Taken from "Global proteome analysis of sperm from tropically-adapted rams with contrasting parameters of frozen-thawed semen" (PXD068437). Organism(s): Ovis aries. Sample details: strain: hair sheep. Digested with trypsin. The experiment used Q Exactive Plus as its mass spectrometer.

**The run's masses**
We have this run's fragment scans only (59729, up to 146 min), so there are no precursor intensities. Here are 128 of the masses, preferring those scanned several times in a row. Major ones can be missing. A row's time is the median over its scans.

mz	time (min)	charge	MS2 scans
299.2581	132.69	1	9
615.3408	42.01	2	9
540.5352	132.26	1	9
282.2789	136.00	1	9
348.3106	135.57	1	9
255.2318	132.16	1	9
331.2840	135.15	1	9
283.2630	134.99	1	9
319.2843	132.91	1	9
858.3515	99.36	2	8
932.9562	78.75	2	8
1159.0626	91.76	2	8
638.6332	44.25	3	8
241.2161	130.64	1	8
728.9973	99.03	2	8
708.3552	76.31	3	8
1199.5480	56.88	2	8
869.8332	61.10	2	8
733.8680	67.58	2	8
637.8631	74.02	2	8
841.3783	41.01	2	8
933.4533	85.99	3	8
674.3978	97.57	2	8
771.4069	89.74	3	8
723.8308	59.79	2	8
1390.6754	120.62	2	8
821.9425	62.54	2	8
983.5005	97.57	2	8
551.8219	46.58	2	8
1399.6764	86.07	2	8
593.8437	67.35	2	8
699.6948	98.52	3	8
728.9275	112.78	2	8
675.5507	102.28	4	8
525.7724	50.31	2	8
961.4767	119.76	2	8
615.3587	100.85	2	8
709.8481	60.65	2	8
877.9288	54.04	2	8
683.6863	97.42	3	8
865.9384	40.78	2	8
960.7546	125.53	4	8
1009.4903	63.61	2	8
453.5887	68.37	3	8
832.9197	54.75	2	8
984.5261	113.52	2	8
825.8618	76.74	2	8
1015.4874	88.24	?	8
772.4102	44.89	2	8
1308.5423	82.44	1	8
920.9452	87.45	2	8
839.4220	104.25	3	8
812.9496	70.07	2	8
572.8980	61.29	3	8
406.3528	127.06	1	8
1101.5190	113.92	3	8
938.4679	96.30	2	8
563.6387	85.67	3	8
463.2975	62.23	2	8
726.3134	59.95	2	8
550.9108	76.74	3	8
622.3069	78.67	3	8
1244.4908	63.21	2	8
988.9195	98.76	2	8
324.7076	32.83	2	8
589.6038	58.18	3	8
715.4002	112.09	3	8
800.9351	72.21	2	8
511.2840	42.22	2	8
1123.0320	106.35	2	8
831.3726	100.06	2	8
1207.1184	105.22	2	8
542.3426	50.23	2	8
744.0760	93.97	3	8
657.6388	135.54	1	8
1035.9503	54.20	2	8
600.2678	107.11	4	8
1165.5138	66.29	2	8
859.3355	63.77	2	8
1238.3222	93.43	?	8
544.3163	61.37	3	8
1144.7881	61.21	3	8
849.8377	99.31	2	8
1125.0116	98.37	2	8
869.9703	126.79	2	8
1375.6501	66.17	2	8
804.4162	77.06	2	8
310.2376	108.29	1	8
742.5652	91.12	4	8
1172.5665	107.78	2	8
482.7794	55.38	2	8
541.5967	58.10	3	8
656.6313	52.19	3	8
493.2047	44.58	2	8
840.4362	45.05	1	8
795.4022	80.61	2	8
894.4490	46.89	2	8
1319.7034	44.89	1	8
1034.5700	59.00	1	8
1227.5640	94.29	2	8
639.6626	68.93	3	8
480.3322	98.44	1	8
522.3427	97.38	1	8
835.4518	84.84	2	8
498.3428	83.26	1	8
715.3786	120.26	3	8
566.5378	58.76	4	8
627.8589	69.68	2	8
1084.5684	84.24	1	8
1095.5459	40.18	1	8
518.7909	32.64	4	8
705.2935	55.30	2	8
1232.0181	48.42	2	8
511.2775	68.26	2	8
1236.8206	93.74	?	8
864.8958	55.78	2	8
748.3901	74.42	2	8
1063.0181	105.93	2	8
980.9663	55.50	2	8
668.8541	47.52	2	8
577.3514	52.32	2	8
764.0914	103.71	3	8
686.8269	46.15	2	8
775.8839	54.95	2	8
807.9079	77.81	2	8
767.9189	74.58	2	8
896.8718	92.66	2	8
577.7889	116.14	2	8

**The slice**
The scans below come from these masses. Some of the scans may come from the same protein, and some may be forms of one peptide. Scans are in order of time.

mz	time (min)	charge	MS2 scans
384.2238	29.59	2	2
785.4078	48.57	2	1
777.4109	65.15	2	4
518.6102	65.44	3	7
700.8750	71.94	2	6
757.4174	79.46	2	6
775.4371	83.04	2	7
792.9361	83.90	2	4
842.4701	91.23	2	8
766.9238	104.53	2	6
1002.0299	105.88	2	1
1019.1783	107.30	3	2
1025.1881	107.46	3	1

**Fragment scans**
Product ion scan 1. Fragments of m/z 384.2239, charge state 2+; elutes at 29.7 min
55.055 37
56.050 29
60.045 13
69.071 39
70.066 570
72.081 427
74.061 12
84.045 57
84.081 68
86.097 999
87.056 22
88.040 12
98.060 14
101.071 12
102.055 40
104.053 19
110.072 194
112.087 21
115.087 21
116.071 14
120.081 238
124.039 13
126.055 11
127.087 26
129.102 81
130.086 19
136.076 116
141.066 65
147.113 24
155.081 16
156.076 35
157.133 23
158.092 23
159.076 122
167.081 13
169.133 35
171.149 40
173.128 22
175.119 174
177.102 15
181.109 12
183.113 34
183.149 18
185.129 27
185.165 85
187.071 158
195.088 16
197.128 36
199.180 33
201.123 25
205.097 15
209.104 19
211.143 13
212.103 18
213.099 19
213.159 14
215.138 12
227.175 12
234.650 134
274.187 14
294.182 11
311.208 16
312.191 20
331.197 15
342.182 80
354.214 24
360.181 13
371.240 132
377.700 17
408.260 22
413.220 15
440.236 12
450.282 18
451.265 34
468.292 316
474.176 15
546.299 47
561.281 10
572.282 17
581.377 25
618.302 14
Ranking:
1. GEIPPVR (0.98)
Protein: Coiled-coil domain-containing protein 14 (JEQ12_001430, A0A836D8K0)
Peak annotations: imm P = 70.07, imm V = 72.08, imm E-H2O = 84.05, imm L/I = 86.10, imm E = 102.06, imm R-NH3 = 112.09, y1-NH3 = 158.09, a2 = 159.08, int. PV-CO = 169.13, y1 = 175.12, int. IP-CO = 183.15, b2 = 187.07, int. PV = 197.13, int. IP = 211.14, y4++ = 234.65, y2 = 274.19, int. PPV = 294.18, y3-NH3 = 354.21, y3 = 371.24, y4-H2O = 450.28, y4-NH3 = 451.27, y4 = 468.29, y5 = 581.38

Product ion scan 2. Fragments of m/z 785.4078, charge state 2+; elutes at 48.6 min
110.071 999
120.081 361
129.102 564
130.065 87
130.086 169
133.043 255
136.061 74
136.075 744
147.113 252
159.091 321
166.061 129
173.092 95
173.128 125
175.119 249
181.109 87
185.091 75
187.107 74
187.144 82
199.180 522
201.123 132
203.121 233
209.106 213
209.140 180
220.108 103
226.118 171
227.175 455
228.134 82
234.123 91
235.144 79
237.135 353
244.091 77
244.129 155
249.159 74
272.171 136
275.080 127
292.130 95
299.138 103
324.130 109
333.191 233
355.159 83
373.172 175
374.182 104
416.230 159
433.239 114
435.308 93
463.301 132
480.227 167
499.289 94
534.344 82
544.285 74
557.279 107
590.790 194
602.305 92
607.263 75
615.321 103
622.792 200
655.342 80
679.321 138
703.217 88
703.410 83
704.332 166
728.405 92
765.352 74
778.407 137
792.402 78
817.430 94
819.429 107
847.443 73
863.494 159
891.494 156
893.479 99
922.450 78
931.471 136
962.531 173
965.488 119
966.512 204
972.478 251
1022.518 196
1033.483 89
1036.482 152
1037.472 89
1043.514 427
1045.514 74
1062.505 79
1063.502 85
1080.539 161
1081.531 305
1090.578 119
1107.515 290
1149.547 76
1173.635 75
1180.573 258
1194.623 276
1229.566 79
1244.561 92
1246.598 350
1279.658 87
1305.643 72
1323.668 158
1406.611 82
Ranking:
1. LIVHADELAQM(ox)WK (0.99)
Protein: Coiled-coil domain-containing protein 14 (JEQ12_001430, A0A836D8K0)
Peak annotations: imm H = 110.07, y1-H2O = 129.10, y1-NH3 = 130.09, y1 = 147.11, imm W = 159.09, a2 = 199.18, b2 = 227.18, int. HAD = 324.13, y2 = 333.19, y3-CH4SO = 416.23, a4 = 435.31, b4 = 463.30, y3 = 480.23, b5 = 534.34, y4-CH4SO = 544.29, y10-CH4SO++ = 590.79, y5-CH4SO = 615.32, y10++ = 622.79, y5 = 679.32, y6-CH4SO = 728.41, b7 = 778.41, y6 = 792.40, a8 = 863.49, b8 = 891.49, b9 = 962.53, y8-CH4SO = 972.48, y8 = 1036.48, y9-CH4SO = 1043.51, b10 = 1090.58, y9 = 1107.52, y10-CH4SO = 1180.57, y10 = 1244.56

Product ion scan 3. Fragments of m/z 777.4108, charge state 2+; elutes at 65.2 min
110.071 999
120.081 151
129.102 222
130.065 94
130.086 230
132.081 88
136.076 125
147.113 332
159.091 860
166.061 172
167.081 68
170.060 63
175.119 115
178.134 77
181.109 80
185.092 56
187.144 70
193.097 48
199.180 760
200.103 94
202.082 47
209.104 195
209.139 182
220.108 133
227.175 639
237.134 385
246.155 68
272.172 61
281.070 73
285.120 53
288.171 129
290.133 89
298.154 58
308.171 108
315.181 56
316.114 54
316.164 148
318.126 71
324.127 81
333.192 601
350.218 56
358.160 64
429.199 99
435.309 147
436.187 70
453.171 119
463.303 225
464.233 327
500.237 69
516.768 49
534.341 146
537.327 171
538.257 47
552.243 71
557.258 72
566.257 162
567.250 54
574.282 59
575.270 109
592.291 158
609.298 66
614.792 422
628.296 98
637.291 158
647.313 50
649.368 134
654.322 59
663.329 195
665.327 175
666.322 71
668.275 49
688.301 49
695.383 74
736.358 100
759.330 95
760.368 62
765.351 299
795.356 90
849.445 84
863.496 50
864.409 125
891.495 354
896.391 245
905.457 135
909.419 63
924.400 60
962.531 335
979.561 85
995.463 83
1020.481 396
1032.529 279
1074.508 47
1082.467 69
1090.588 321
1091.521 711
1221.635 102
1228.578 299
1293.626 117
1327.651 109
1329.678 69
Compared with scan 2, this peptide measures about 15.99 Da lighter. Shared peaks include scan 2's b2, b4, b5, b8, b9, b10, y1 and y2. Moved by the same mass: that scan's y3 to 464.23, y5 to 663.33, y8 to 1020.48, y9 to 1091.52, y10 to 1228.58.
Ranking:
1. LIVHADELAQMWK (0.99)
Protein: Coiled-coil domain-containing protein 14 (JEQ12_001430, A0A836D8K0)
Peak annotations: imm H = 110.07, y1-H2O = 129.10, y1-NH3 = 130.09, y1 = 147.11, imm W = 159.09, int. HA-CO = 181.11, a2 = 199.18, int. AQ = 200.10, int. HA = 209.10, int. VH-CO = 209.14, b2 = 227.18, int. VH = 237.13, int. MW-CO = 290.13, int. VHA = 308.17, y2-H2O = 315.18, int. ADE = 316.11, y2-NH3 = 316.16, int. MW = 318.13, y2 = 333.19, int. IVH = 350.22, int. DEL = 358.16, int. ADEL = 429.20, a4 = 435.31, int. HADE = 453.17, b4 = 463.30, y3 = 464.23, b5 = 534.34, y4-H2O = 574.28, y4-NH3 = 575.27, y4 = 592.29, y10++ = 614.79, b6 = 649.37, y5 = 663.33, a8 = 863.50, b8 = 891.50, y7 = 905.46, b9 = 962.53, y8 = 1020.48, b10 = 1090.59, y9 = 1091.52, b11 = 1221.64, y10 = 1228.58, y11 = 1327.65

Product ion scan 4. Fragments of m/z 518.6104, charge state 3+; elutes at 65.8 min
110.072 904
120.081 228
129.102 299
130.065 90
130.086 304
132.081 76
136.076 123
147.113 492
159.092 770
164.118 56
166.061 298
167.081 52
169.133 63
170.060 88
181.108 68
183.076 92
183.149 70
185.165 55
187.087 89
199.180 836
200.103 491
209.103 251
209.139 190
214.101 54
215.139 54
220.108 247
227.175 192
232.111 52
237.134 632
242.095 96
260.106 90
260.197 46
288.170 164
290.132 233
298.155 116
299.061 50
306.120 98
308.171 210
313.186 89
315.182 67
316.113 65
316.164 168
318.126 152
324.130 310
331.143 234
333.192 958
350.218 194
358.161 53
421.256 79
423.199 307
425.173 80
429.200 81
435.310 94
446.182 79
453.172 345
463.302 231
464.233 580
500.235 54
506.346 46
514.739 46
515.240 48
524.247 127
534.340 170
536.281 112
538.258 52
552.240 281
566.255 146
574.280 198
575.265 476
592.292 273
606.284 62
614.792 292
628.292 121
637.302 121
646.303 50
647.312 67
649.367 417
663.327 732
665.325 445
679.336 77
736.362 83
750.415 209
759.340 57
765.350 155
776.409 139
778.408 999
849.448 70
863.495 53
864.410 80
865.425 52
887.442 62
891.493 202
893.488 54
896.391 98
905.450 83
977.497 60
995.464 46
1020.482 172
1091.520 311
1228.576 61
Same neutral mass as scan 3, in a different charge state. The peaks in common include that scan's y3, y4, y5, y7, y8, y9, y10 and y10++.
Ranking:
1. LIVHADELAQMWK (0.99)
Protein: Coiled-coil domain-containing protein 14 (JEQ12_001430, A0A836D8K0)
Peak annotations: imm H = 110.07, y1-H2O = 129.10, y1-NH3 = 130.09, y1 = 147.11, imm W = 159.09, int. HA-CO = 181.11, a2 = 199.18, int. AQ = 200.10, int. HA = 209.10, int. VH-CO = 209.14, b2 = 227.18, int. QM-CO = 232.11, int. VH = 237.13, int. QM = 260.11, int. MW-CO = 290.13, int. VHA = 308.17, int. LAQ = 313.19, y2-H2O = 315.18, int. ADE = 316.11, y2-NH3 = 316.16, int. MW = 318.13, int. HAD = 324.13, int. AQM = 331.14, y2 = 333.19, int. IVH = 350.22, int. DEL = 358.16, int. IVHA = 421.26, int. VHAD = 423.20, int. ADEL = 429.20, a4 = 435.31, int. QMW = 446.18, int. HADE = 453.17, b4 = 463.30, y3 = 464.23, a5 = 506.35, b5 = 534.34, y4-H2O = 574.28, y4-NH3 = 575.27, y4 = 592.29, y10-NH3++ = 606.28, y10++ = 614.79, y5-NH3 = 646.30, b6 = 649.37, y5 = 663.33, a7 = 750.42, y6 = 776.41, b7 = 778.41, a8 = 863.50, y7-H2O = 887.44, b8 = 891.49, y7 = 905.45, y8 = 1020.48, y9 = 1091.52, y10 = 1228.58

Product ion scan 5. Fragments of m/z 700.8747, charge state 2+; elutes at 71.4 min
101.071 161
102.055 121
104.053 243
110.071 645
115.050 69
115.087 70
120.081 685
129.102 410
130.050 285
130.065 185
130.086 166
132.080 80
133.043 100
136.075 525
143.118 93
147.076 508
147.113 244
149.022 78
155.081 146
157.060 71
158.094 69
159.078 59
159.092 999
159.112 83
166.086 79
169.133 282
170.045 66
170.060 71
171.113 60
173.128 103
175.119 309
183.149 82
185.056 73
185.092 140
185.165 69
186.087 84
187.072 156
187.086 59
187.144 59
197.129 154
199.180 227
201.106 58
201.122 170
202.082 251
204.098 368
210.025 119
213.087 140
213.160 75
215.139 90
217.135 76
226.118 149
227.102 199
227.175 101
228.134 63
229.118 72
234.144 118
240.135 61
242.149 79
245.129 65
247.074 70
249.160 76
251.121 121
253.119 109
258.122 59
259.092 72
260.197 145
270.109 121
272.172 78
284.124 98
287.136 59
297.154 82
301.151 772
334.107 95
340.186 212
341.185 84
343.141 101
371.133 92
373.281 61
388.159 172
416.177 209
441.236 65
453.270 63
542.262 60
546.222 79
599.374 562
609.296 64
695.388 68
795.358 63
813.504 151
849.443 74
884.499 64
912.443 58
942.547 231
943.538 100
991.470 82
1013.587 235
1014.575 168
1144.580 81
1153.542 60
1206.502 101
Ranking:
1. SNWAELTPELLK (0.99)
Protein: Coiled-coil domain-containing protein 14 (JEQ12_001430, A0A836D8K0)
Peak annotations: imm E = 102.06, y1-H2O = 129.10, y1-NH3 = 130.09, y1 = 147.11, imm W = 159.09, b2-NH3 = 185.06, b2 = 202.08, y2 = 260.20, int. PEL = 340.19, b3-NH3 = 371.13, y3 = 373.28, b3 = 388.16, int. ELTP = 441.24, int. PELL = 453.27, y5 = 599.37, y7 = 813.50, y8 = 942.55, y9 = 1013.59

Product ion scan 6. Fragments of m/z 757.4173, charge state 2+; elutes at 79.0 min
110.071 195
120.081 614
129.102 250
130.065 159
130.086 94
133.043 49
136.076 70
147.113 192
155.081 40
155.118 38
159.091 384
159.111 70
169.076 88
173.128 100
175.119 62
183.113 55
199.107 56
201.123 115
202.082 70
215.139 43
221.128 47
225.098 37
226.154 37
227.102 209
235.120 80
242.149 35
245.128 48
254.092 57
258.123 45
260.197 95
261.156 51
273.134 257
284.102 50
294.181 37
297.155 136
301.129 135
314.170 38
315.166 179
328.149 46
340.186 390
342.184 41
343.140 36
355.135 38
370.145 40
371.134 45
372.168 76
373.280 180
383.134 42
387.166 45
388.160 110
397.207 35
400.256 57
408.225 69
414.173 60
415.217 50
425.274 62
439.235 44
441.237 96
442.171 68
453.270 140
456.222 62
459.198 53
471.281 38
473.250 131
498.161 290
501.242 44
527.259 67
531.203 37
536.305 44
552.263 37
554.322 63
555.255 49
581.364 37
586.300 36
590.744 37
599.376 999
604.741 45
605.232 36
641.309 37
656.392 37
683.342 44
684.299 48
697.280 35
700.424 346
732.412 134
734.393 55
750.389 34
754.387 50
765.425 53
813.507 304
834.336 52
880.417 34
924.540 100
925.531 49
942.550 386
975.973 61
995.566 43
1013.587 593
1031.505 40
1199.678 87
Compared with scan 5, this peptide measures about 113.09 Da heavier. Recurring here: scan 5's y1, y2, y3, y5, y7, y8 and y9. Moved by the same mass: that scan's b2 to 315.17 (b3 here), b3 to 501.24 (b4 here).
Ranking:
1. LSNWAELTPELLK (0.99)
Protein: Coiled-coil domain-containing protein 14 (JEQ12_001430, A0A836D8K0)
Peak annotations: y1-H2O = 129.10, y1-NH3 = 130.09, y1 = 147.11, imm W = 159.09, a2 = 173.13, b2-H2O = 183.11, int. TP = 199.11, b2 = 201.12, int. SN = 202.08, int. LT = 215.14, int. PE = 227.10, int. WA = 258.12, y2 = 260.20, int. NW-CO = 273.13, b3-H2O = 297.16, int. NW = 301.13, int. AEL = 314.17, b3 = 315.17, int. TPE = 328.15, int. PEL = 340.19, int. NWA = 372.17, y3 = 373.28, int. WAE = 387.17, int. SNW = 388.16, int. AELT = 415.22, int. ELTP = 441.24, int. PELL = 453.27, int. SNWA = 459.20, a4 = 473.25, b4 = 501.24, b5-NH3 = 555.26, y5-H2O = 581.36, y5 = 599.38, b6-NH3 = 684.30, y6 = 700.42, y7 = 813.51, y8-H2O = 924.54, y8-NH3 = 925.53, y8 = 942.55, y9 = 1013.59

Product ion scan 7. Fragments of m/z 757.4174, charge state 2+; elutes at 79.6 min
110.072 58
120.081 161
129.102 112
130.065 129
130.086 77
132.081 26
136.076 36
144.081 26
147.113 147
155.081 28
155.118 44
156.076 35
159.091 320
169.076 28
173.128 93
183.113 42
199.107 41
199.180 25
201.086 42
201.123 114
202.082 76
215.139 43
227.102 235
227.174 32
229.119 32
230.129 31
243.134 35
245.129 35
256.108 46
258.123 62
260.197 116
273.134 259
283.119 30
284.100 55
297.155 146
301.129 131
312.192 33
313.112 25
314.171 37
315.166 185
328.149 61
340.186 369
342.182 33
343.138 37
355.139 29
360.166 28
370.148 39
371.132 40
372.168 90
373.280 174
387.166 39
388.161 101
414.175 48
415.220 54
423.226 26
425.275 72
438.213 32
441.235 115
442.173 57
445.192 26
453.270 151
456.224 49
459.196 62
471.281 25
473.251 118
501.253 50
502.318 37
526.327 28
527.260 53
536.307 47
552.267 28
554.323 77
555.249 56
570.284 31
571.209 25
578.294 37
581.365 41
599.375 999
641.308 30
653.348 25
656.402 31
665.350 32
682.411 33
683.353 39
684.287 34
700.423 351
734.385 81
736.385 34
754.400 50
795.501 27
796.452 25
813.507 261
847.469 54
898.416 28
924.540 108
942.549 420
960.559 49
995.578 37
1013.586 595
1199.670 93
The same precursor as scan 6. Recurring here: that scan's y1, y2, y3, y5, y6, y7, y8 and y9.
Ranking:
1. LSNWAELTPELLK (0.99)
Protein: Coiled-coil domain-containing protein 14 (JEQ12_001430, A0A836D8K0)
Peak annotations: y1-H2O = 129.10, y1-NH3 = 130.09, y1 = 147.11, imm W = 159.09, a2 = 173.13, b2-H2O = 183.11, int. TP = 199.11, int. LL-CO = 199.18, int. AE = 201.09, b2 = 201.12, int. SN = 202.08, int. LT = 215.14, int. PE = 227.10, int. LL = 227.17, int. WA-CO = 230.13, int. EL = 243.13, int. WA = 258.12, y2 = 260.20, int. NW-CO = 273.13, b3-H2O = 297.16, int. NW = 301.13, int. LTP = 312.19, int. AEL = 314.17, b3 = 315.17, int. TPE = 328.15, int. PEL = 340.19, int. SNW-H2O = 370.15, int. NWA = 372.17, y3 = 373.28, int. WAE = 387.17, int. SNW = 388.16, int. AELT = 415.22, int. ELTP = 441.24, int. PELL = 453.27, int. SNWA = 459.20, y4 = 502.32, b5-NH3 = 555.25, y5-H2O = 581.37, y5 = 599.38, y6-H2O = 682.41, y6 = 700.42, y7-H2O = 795.50, y7 = 813.51, y8-H2O = 924.54, y8 = 942.55, y9-H2O = 995.58, y9 = 1013.59, y10 = 1199.67

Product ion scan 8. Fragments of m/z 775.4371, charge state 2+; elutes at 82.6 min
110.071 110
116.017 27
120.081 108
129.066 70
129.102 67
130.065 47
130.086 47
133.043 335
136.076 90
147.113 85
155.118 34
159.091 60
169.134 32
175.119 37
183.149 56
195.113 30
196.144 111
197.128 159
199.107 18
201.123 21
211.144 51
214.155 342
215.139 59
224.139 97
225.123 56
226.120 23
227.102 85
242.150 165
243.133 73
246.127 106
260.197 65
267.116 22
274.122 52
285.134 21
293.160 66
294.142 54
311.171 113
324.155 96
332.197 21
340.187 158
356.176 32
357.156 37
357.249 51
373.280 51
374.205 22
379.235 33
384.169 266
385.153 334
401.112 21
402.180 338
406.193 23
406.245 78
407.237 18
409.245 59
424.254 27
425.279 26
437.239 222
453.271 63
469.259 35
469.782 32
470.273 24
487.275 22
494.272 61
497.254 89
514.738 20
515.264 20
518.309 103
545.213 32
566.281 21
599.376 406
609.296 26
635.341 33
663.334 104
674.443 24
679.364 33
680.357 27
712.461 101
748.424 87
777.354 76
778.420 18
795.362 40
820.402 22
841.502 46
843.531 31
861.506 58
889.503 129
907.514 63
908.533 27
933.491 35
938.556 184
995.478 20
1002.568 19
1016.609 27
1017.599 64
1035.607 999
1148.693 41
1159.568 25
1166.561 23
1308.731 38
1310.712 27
Ranking:
1. QIC(cam)IPPELPELLK (0.99)
Protein: Coiled-coil domain-containing protein 14 (JEQ12_001430, A0A836D8K0)
Peak annotations: y1-H2O = 129.10, y1-NH3 = 130.09, imm C(cam) = 133.04, y1 = 147.11, int. IP-CO = 183.15, int. PP = 195.11, int. PE-CO = 199.11, int. IP = 211.14, a2 = 214.16, int. EL-CO = 215.14, b2-H2O = 224.14, b2-NH3 = 225.12, int. PE = 227.10, b2 = 242.15, int. EL = 243.13, int. IC(cam)-CO = 246.13, y2 = 260.20, int. IC(cam) = 274.12, int. PPE = 324.16, int. PEL = 340.19, y3 = 373.28, b3-H2O = 384.17, b3-NH3 = 385.15, b3 = 402.18, int. IPPE = 437.24, int. LPEL = 453.27, y8++ = 469.78, b4-H2O = 497.25, b4 = 515.26, y9++ = 518.31, int. PELPE = 566.28, y5 = 599.38, int. PPELPE = 663.33, int. PELPEL = 679.36, y6 = 712.46, b7-H2O = 820.40, y7 = 841.50, b8-H2O = 933.49, y8 = 938.56, y9-H2O = 1017.60, y9 = 1035.61, y10 = 1148.69, y11 = 1308.73

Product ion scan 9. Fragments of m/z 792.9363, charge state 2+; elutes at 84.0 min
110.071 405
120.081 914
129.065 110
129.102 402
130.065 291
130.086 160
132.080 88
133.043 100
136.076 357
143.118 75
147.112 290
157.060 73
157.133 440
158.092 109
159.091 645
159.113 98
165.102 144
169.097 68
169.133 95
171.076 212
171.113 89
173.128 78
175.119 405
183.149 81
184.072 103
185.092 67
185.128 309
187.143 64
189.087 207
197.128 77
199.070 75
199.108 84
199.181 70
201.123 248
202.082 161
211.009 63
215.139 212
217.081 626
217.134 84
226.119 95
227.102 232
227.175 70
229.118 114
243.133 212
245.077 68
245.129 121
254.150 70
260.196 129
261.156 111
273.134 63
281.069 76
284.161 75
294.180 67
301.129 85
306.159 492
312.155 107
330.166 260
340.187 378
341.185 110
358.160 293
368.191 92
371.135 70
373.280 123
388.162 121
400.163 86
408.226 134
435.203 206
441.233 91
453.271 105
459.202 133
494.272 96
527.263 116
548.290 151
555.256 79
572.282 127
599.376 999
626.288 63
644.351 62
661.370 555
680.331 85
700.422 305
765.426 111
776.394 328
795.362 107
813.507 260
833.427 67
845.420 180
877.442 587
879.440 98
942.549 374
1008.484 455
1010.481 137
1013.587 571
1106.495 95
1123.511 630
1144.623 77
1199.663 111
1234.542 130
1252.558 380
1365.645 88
Relative to scan 7, the neutral mass is about 71.04 Da heavier. Recurring here: scan 7's y2, y3, y5, y6, y7, y8, y9 and y10.
Ranking:
1. ALSNWAELTPELLK (0.99)
Protein: Coiled-coil domain-containing protein 14 (JEQ12_001430, A0A836D8K0)
Peak annotations: y1-H2O = 129.10, y1-NH3 = 130.09, y1 = 147.11, a2 = 157.13, imm W = 159.09, b2 = 185.13, b3-H2O = 254.15, y2 = 260.20, int. PEL = 340.19, b4-H2O = 368.19, y3 = 373.28, int. SNW = 388.16, int. ELTP = 441.23, int. PELL = 453.27, b5-NH3 = 555.26, b5 = 572.28, y5 = 599.38, b6-NH3 = 626.29, y6 = 700.42, y7 = 813.51, y8 = 942.55, y9 = 1013.59, y10 = 1199.66

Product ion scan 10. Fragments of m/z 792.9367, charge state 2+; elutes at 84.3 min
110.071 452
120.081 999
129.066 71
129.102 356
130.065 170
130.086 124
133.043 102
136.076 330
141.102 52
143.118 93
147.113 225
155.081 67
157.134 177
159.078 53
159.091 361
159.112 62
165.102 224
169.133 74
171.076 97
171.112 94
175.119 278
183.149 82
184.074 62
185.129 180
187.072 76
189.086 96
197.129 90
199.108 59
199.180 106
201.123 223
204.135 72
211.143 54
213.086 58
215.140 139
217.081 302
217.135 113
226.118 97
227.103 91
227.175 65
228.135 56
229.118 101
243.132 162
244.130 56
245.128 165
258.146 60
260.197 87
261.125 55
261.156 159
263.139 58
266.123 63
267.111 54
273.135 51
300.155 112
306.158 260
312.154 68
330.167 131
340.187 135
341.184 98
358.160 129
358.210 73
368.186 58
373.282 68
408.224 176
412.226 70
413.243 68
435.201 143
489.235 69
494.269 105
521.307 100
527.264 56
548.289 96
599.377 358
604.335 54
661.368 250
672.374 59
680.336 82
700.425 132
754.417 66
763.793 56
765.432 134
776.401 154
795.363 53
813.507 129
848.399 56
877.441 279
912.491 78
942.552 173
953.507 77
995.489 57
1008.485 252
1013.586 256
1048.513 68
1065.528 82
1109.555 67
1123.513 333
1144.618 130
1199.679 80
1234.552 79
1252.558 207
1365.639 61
Same precursor as scan 9 and at about the same time. The peaks in common include scan 9's y2, y3, y5, y6, y7, y8, y9 and y10.
Ranking:
1. ALSNWAELTPELLK (0.99)
Protein: Coiled-coil domain-containing protein 14 (JEQ12_001430, A0A836D8K0)
Peak annotations: y1-H2O = 129.10, y1-NH3 = 130.09, y1 = 147.11, a2 = 157.13, imm W = 159.09, b2 = 185.13, y2 = 260.20, y3 = 373.28, y5 = 599.38, y6 = 700.43, y7 = 813.51, y8 = 942.55, y9 = 1013.59, b10-H2O = 1065.53, y10 = 1199.68

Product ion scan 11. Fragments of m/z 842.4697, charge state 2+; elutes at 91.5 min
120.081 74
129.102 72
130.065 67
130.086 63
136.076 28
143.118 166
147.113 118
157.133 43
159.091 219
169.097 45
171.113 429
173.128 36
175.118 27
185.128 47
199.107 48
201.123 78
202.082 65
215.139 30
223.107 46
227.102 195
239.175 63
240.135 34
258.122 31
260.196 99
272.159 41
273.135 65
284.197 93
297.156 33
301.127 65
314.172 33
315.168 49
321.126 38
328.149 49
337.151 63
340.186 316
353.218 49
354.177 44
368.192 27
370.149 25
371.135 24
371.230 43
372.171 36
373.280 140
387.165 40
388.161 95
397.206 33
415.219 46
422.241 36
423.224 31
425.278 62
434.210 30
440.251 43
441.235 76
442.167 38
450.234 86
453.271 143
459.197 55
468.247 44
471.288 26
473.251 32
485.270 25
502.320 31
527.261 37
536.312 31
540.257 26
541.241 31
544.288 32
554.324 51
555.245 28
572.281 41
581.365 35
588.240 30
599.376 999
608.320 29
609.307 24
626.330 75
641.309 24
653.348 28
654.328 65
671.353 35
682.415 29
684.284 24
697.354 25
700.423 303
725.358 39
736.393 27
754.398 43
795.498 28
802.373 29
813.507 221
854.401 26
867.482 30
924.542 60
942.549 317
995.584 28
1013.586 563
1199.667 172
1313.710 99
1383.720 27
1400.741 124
Against scan 10, the neutral mass is about 99.07 Da heavier. The peaks in common include scan 10's y2, y3, y5, y6, y7, y8, y9 and y10. Shifted by that mass: scan 10's b2 to 284.20 (b3 here).
Ranking:
1. VALSNWAELTPELLK (0.99)
Protein: Coiled-coil domain-containing protein 14 (JEQ12_001430, A0A836D8K0)
Peak annotations: y1-H2O = 129.10, y1-NH3 = 130.09, a2 = 143.12, y1 = 147.11, int. AL-CO = 157.13, imm W = 159.09, b2 = 171.11, int. LS-CO = 173.13, int. AL = 185.13, int. TP = 199.11, int. LS = 201.12, int. SN = 202.08, int. LT = 215.14, int. PE = 227.10, int. WA = 258.12, y2 = 260.20, int. ALS = 272.16, int. NW-CO = 273.14, b3 = 284.20, int. LSN-H2O = 297.16, int. NW = 301.13, int. AEL = 314.17, int. LSN = 315.17, int. TPE = 328.15, int. PEL = 340.19, b4-H2O = 353.22, int. SNW-H2O = 370.15, b4 = 371.23, y3 = 373.28, int. WAE = 387.17, int. SNW = 388.16, int. AELT = 415.22, int. ELTP = 441.24, int. PELL = 453.27, int. SNWA = 459.20, b5-NH3 = 468.25, b5 = 485.27, y4 = 502.32, y5-H2O = 581.37, y5 = 599.38, b6-NH3 = 654.33, b6 = 671.35, y6-H2O = 682.42, y6 = 700.42, b7-NH3 = 725.36, y7-H2O = 795.50, y7 = 813.51, b8-NH3 = 854.40, y8-H2O = 924.54, y8 = 942.55, y9-H2O = 995.58, y9 = 1013.59, y10 = 1199.67, y11 = 1313.71, y12-NH3 = 1383.72, y12 = 1400.74

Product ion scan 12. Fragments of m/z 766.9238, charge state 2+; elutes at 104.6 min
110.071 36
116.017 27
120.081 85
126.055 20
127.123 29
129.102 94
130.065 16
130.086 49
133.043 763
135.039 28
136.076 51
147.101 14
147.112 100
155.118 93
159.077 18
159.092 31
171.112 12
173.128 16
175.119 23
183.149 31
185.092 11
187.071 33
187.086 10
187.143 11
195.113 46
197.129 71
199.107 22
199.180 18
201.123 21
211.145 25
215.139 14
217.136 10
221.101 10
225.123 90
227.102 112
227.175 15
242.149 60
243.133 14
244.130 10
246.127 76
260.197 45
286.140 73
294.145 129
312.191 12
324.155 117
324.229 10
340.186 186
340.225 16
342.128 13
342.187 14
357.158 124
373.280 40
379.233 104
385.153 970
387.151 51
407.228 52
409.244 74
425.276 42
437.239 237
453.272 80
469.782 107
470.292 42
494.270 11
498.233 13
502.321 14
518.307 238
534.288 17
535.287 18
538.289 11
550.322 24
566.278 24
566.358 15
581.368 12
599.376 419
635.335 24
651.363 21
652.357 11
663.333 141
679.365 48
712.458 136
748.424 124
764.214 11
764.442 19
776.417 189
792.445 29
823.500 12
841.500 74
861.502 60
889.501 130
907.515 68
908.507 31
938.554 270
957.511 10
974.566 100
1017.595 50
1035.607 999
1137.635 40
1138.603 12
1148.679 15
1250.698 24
Against scan 8, the neutral mass is about 17.03 Da lighter. Recurring here: that scan's y3, y5, y6, y7, y8, y8++, y9 and y9++. Shifted by that mass: scan 8's b2 to 225.12, b3 to 385.15, b4 to 498.23.
Ranking:
1. (pyro)-QIC(cam)IPPELPELLK (0.99)
Protein: Coiled-coil domain-containing protein 14 (JEQ12_001430, A0A836D8K0)
Peak annotations: y1-H2O = 129.10, y1-NH3 = 130.09, imm C(cam) = 133.04, y1 = 147.11, int. IP-CO = 183.15, int. PP = 195.11, a2 = 197.13, int. PE-CO = 199.11, int. LL-CO = 199.18, int. IP = 211.15, int. EL-CO = 215.14, b2 = 225.12, int. PE = 227.10, int. LL = 227.18, int. EL = 243.13, y2 = 260.20, int. PPE = 324.16, int. PEL = 340.19, a3 = 357.16, y3 = 373.28, b3 = 385.15, int. IPPE = 437.24, int. LPEL = 453.27, y8++ = 469.78, b4 = 498.23, y4 = 502.32, y9++ = 518.31, int. PPELP = 534.29, int. PELPE = 566.28, y5-H2O = 581.37, y5 = 599.38, int. PPELPE = 663.33, int. PELPEL = 679.37, y6 = 712.46, y7 = 841.50, y8 = 938.55, y9-H2O = 1017.60, y9 = 1035.61

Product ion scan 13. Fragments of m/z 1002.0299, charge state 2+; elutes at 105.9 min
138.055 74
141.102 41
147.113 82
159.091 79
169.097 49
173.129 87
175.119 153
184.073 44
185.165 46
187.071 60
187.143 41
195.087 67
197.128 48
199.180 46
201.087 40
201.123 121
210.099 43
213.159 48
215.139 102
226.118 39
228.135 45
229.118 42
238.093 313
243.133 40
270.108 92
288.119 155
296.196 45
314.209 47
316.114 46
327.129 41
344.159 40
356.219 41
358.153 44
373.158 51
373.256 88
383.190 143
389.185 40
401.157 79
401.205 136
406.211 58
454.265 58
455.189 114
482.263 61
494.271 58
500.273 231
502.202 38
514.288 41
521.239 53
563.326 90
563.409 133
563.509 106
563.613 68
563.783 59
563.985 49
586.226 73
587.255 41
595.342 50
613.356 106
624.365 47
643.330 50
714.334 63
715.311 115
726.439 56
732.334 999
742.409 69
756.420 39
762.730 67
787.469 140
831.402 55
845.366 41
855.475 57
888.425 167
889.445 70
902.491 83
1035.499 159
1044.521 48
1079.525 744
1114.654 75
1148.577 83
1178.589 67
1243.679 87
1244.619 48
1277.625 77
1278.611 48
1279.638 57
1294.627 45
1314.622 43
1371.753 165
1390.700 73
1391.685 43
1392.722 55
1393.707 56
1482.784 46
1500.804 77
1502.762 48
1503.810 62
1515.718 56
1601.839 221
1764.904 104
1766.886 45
Ranking:
1. ADTLVIIEIFGVPNDQMK (0.99)
Protein: Phospholipase C zeta 1 (PLCZ1, A0AC11AS81)
Peak annotations: y1 = 147.11, b2 = 187.07, b3-H2O = 270.11, b3 = 288.12, int. TLV-H2O = 296.20, int. TLV = 314.21, int. PND = 327.13, int. IIE = 356.22, b4-H2O = 383.19, y3-NH3 = 389.19, b4 = 401.21, y3 = 406.21, int. PNDQ = 455.19, b5-H2O = 482.26, b5 = 500.27, y4 = 521.24, int. PNDQM = 586.23, b6-H2O = 595.34, b6 = 613.36, y6-NH3 = 715.31, b7 = 726.44, y6 = 732.33, y7 = 831.40, b8 = 855.48, y8 = 888.43, y9 = 1035.50, y10 = 1148.58, y11 = 1277.63, y12 = 1390.70

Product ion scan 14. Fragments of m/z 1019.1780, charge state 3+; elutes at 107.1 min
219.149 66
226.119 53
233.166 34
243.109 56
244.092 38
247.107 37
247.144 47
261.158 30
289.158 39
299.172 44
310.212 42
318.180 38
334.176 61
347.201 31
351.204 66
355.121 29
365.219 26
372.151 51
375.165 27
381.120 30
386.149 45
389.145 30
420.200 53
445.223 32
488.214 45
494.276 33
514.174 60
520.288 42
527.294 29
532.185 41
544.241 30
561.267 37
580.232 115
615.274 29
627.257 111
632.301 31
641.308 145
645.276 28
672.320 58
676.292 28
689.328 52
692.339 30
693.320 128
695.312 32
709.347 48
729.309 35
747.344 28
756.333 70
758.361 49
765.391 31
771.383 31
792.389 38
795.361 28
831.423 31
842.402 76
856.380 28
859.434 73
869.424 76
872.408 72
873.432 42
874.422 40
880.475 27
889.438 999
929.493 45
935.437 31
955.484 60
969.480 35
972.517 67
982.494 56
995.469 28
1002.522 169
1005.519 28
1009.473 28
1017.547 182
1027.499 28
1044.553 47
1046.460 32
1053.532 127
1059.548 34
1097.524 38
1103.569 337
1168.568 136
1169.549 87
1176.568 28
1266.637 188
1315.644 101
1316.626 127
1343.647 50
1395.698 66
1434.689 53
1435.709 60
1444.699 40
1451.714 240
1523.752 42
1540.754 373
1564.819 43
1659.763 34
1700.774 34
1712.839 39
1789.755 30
Ranking:
1. FVAENQGLIAGNEFLGQYTLPVLC(cam)MNR at M+1 (0.98)
Protein: Phospholipase C zeta 1 (PLCZ1, A0AC11AS81)
Peak annotations: a2 = 219.15, int. FL-CO = 233.17, int. NQ = 243.11, int. EN = 244.09, b2 = 247.14, int. FL = 261.16, y2 = 289.16, int. QGL = 299.17, int. LPV = 310.21, b3 = 318.18, int. ENQ = 372.15, y3 = 420.20, y7++ = 445.22, b5-NH3 = 544.24, b5 = 561.27, y4 = 580.23, y5-NH3 = 676.29, b6 = 689.33, y5 = 693.32, b7-NH3 = 729.31, y6 = 792.39, b8-NH3 = 842.40, b8 = 859.43, y7-NH3 = 872.41, y7 = 889.44, b9-NH3 = 955.48, y16-NH3++ = 969.48, b9 = 972.52, y8 = 1002.52, y9 = 1103.57, y10 = 1266.64, b13 = 1343.65, y25-H2O++ = 1395.70, y12-NH3 = 1434.69, y12 = 1451.71, y13 = 1564.82

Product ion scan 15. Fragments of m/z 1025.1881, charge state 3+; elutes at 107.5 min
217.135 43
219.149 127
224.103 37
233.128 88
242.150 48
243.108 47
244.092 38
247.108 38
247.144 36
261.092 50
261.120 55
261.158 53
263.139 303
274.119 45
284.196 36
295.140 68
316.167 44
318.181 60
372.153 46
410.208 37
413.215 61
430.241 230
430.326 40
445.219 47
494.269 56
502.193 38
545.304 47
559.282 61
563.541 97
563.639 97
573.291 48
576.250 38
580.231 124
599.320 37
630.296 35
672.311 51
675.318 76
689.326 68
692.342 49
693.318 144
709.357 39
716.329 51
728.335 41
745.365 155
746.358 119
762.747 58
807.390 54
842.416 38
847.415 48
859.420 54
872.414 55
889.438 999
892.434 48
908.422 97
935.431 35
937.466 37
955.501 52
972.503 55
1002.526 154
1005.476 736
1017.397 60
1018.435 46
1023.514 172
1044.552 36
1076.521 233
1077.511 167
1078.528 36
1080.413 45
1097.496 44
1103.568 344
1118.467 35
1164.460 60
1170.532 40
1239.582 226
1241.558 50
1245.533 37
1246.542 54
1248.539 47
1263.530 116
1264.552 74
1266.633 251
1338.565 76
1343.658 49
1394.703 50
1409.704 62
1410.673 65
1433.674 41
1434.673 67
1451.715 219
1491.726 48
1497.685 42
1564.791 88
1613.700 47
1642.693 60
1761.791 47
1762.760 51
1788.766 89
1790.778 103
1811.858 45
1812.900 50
Ranking:
1. FVAENQGLIAGNEFLGQYTLP(ox)VLC(cam)MNR at M+3 (0.30)
2. another sequence or form (0.70)
Protein: Phospholipase C zeta 1 (PLCZ1, A0AC11AS81), if the peptide is right
Peak annotations: a2 = 219.15, b2 = 247.14, b3 = 318.18, y4 = 580.23, b6 = 689.33, y5 = 693.32, b7-H2O = 728.34, b7 = 746.36, b8-NH3 = 842.42, b8 = 859.42, b9-NH3 = 955.50, b9 = 972.50, y17-H2O++ = 1005.48, b13 = 1343.66, y11 = 1410.67

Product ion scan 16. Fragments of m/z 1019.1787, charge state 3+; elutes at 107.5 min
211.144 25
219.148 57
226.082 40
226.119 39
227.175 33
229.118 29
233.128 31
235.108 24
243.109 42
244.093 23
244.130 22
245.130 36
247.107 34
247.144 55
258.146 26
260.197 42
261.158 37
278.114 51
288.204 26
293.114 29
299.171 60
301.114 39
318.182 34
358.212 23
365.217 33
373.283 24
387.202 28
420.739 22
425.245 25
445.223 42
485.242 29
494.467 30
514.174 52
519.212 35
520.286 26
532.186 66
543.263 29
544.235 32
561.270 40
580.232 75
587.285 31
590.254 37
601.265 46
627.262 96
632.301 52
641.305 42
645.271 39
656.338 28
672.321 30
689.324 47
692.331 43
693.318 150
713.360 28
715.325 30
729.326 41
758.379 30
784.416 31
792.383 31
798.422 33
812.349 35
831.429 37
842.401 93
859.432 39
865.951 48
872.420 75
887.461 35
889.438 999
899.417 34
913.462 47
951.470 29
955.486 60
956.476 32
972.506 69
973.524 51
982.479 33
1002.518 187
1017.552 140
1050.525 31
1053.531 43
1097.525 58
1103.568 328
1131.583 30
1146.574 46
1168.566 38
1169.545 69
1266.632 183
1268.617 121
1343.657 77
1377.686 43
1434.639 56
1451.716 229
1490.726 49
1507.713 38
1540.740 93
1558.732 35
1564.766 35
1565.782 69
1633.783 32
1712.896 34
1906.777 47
Ranking:
1. FVAENQGLIAGNEFLGQYTLPVLC(cam)MNR at M+1 (0.99)
Protein: Phospholipase C zeta 1 (PLCZ1, A0AC11AS81)
Peak annotations: int. LP = 211.14, a2 = 219.15, int. EN-H2O = 226.08, int. LI = 227.18, int. NQ = 243.11, int. EN = 244.09, b2 = 247.14, int. FL = 261.16, int. QGL = 299.17, int. GNE = 301.11, b3 = 318.18, y7++ = 445.22, b5-NH3 = 544.24, b5 = 561.27, y4 = 580.23, b6 = 689.32, y5 = 693.32, int. PVLC(cam)MN = 715.33, b7-NH3 = 729.33, y6 = 792.38, a8 = 831.43, b8-NH3 = 842.40, b8 = 859.43, y7 = 889.44, b9-NH3 = 955.49, b9 = 972.51, y8 = 1002.52, y9 = 1103.57, y20-NH3++ = 1146.57, y10 = 1266.63, b13 = 1343.66, y12 = 1451.72, b14 = 1490.73

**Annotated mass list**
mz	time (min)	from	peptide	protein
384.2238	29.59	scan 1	GEIPPVR	Coiled-coil domain-containing protein 14 (A0A836D8K0)
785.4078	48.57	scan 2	LIVHADELAQM(ox)WK	Coiled-coil domain-containing protein 14 (A0A836D8K0)
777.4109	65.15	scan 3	LIVHADELAQMWK	Coiled-coil domain-containing protein 14 (A0A836D8K0)
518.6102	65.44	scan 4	LIVHADELAQMWK	Coiled-coil domain-containing protein 14 (A0A836D8K0)
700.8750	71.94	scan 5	SNWAELTPELLK	Coiled-coil domain-containing protein 14 (A0A836D8K0)
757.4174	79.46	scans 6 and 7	LSNWAELTPELLK	Coiled-coil domain-containing protein 14 (A0A836D8K0)
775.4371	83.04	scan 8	QIC(cam)IPPELPELLK	Coiled-coil domain-containing protein 14 (A0A836D8K0)
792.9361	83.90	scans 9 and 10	ALSNWAELTPELLK	Coiled-coil domain-containing protein 14 (A0A836D8K0)
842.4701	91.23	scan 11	VALSNWAELTPELLK	Coiled-coil domain-containing protein 14 (A0A836D8K0)
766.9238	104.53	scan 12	(pyro)-QIC(cam)IPPELPELLK	Coiled-coil domain-containing protein 14 (A0A836D8K0)
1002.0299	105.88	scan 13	ADTLVIIEIFGVPNDQMK	PLCZ1
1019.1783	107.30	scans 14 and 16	FVAENQGLIAGNEFLGQYTLPVLC(cam)MNR at M+1	PLCZ1
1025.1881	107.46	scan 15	FVAENQGLIAGNEFLGQYTLP(ox)VLC(cam)MNR at M+3 (only a guess)	PLCZ1, if the peptide is right

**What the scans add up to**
- Scans 1, 2, 3, 4, 5, 6, 7, 8, 9, 10, 11 and 12: 7 peptides of Coiled-coil domain-containing protein 14 (JEQ12_001430, A0A836D8K0). These scans cover residues 7-19, 47-53, 59-73 and 83-95 of its 1055 residues.
- Scans 13, 14 and 16: 2 peptides of Phospholipase C zeta 1 (PLCZ1, A0AC11AS81). These scans cover residues 530-547 and 580-606 of its 640 residues. Scan 15 may belong here too.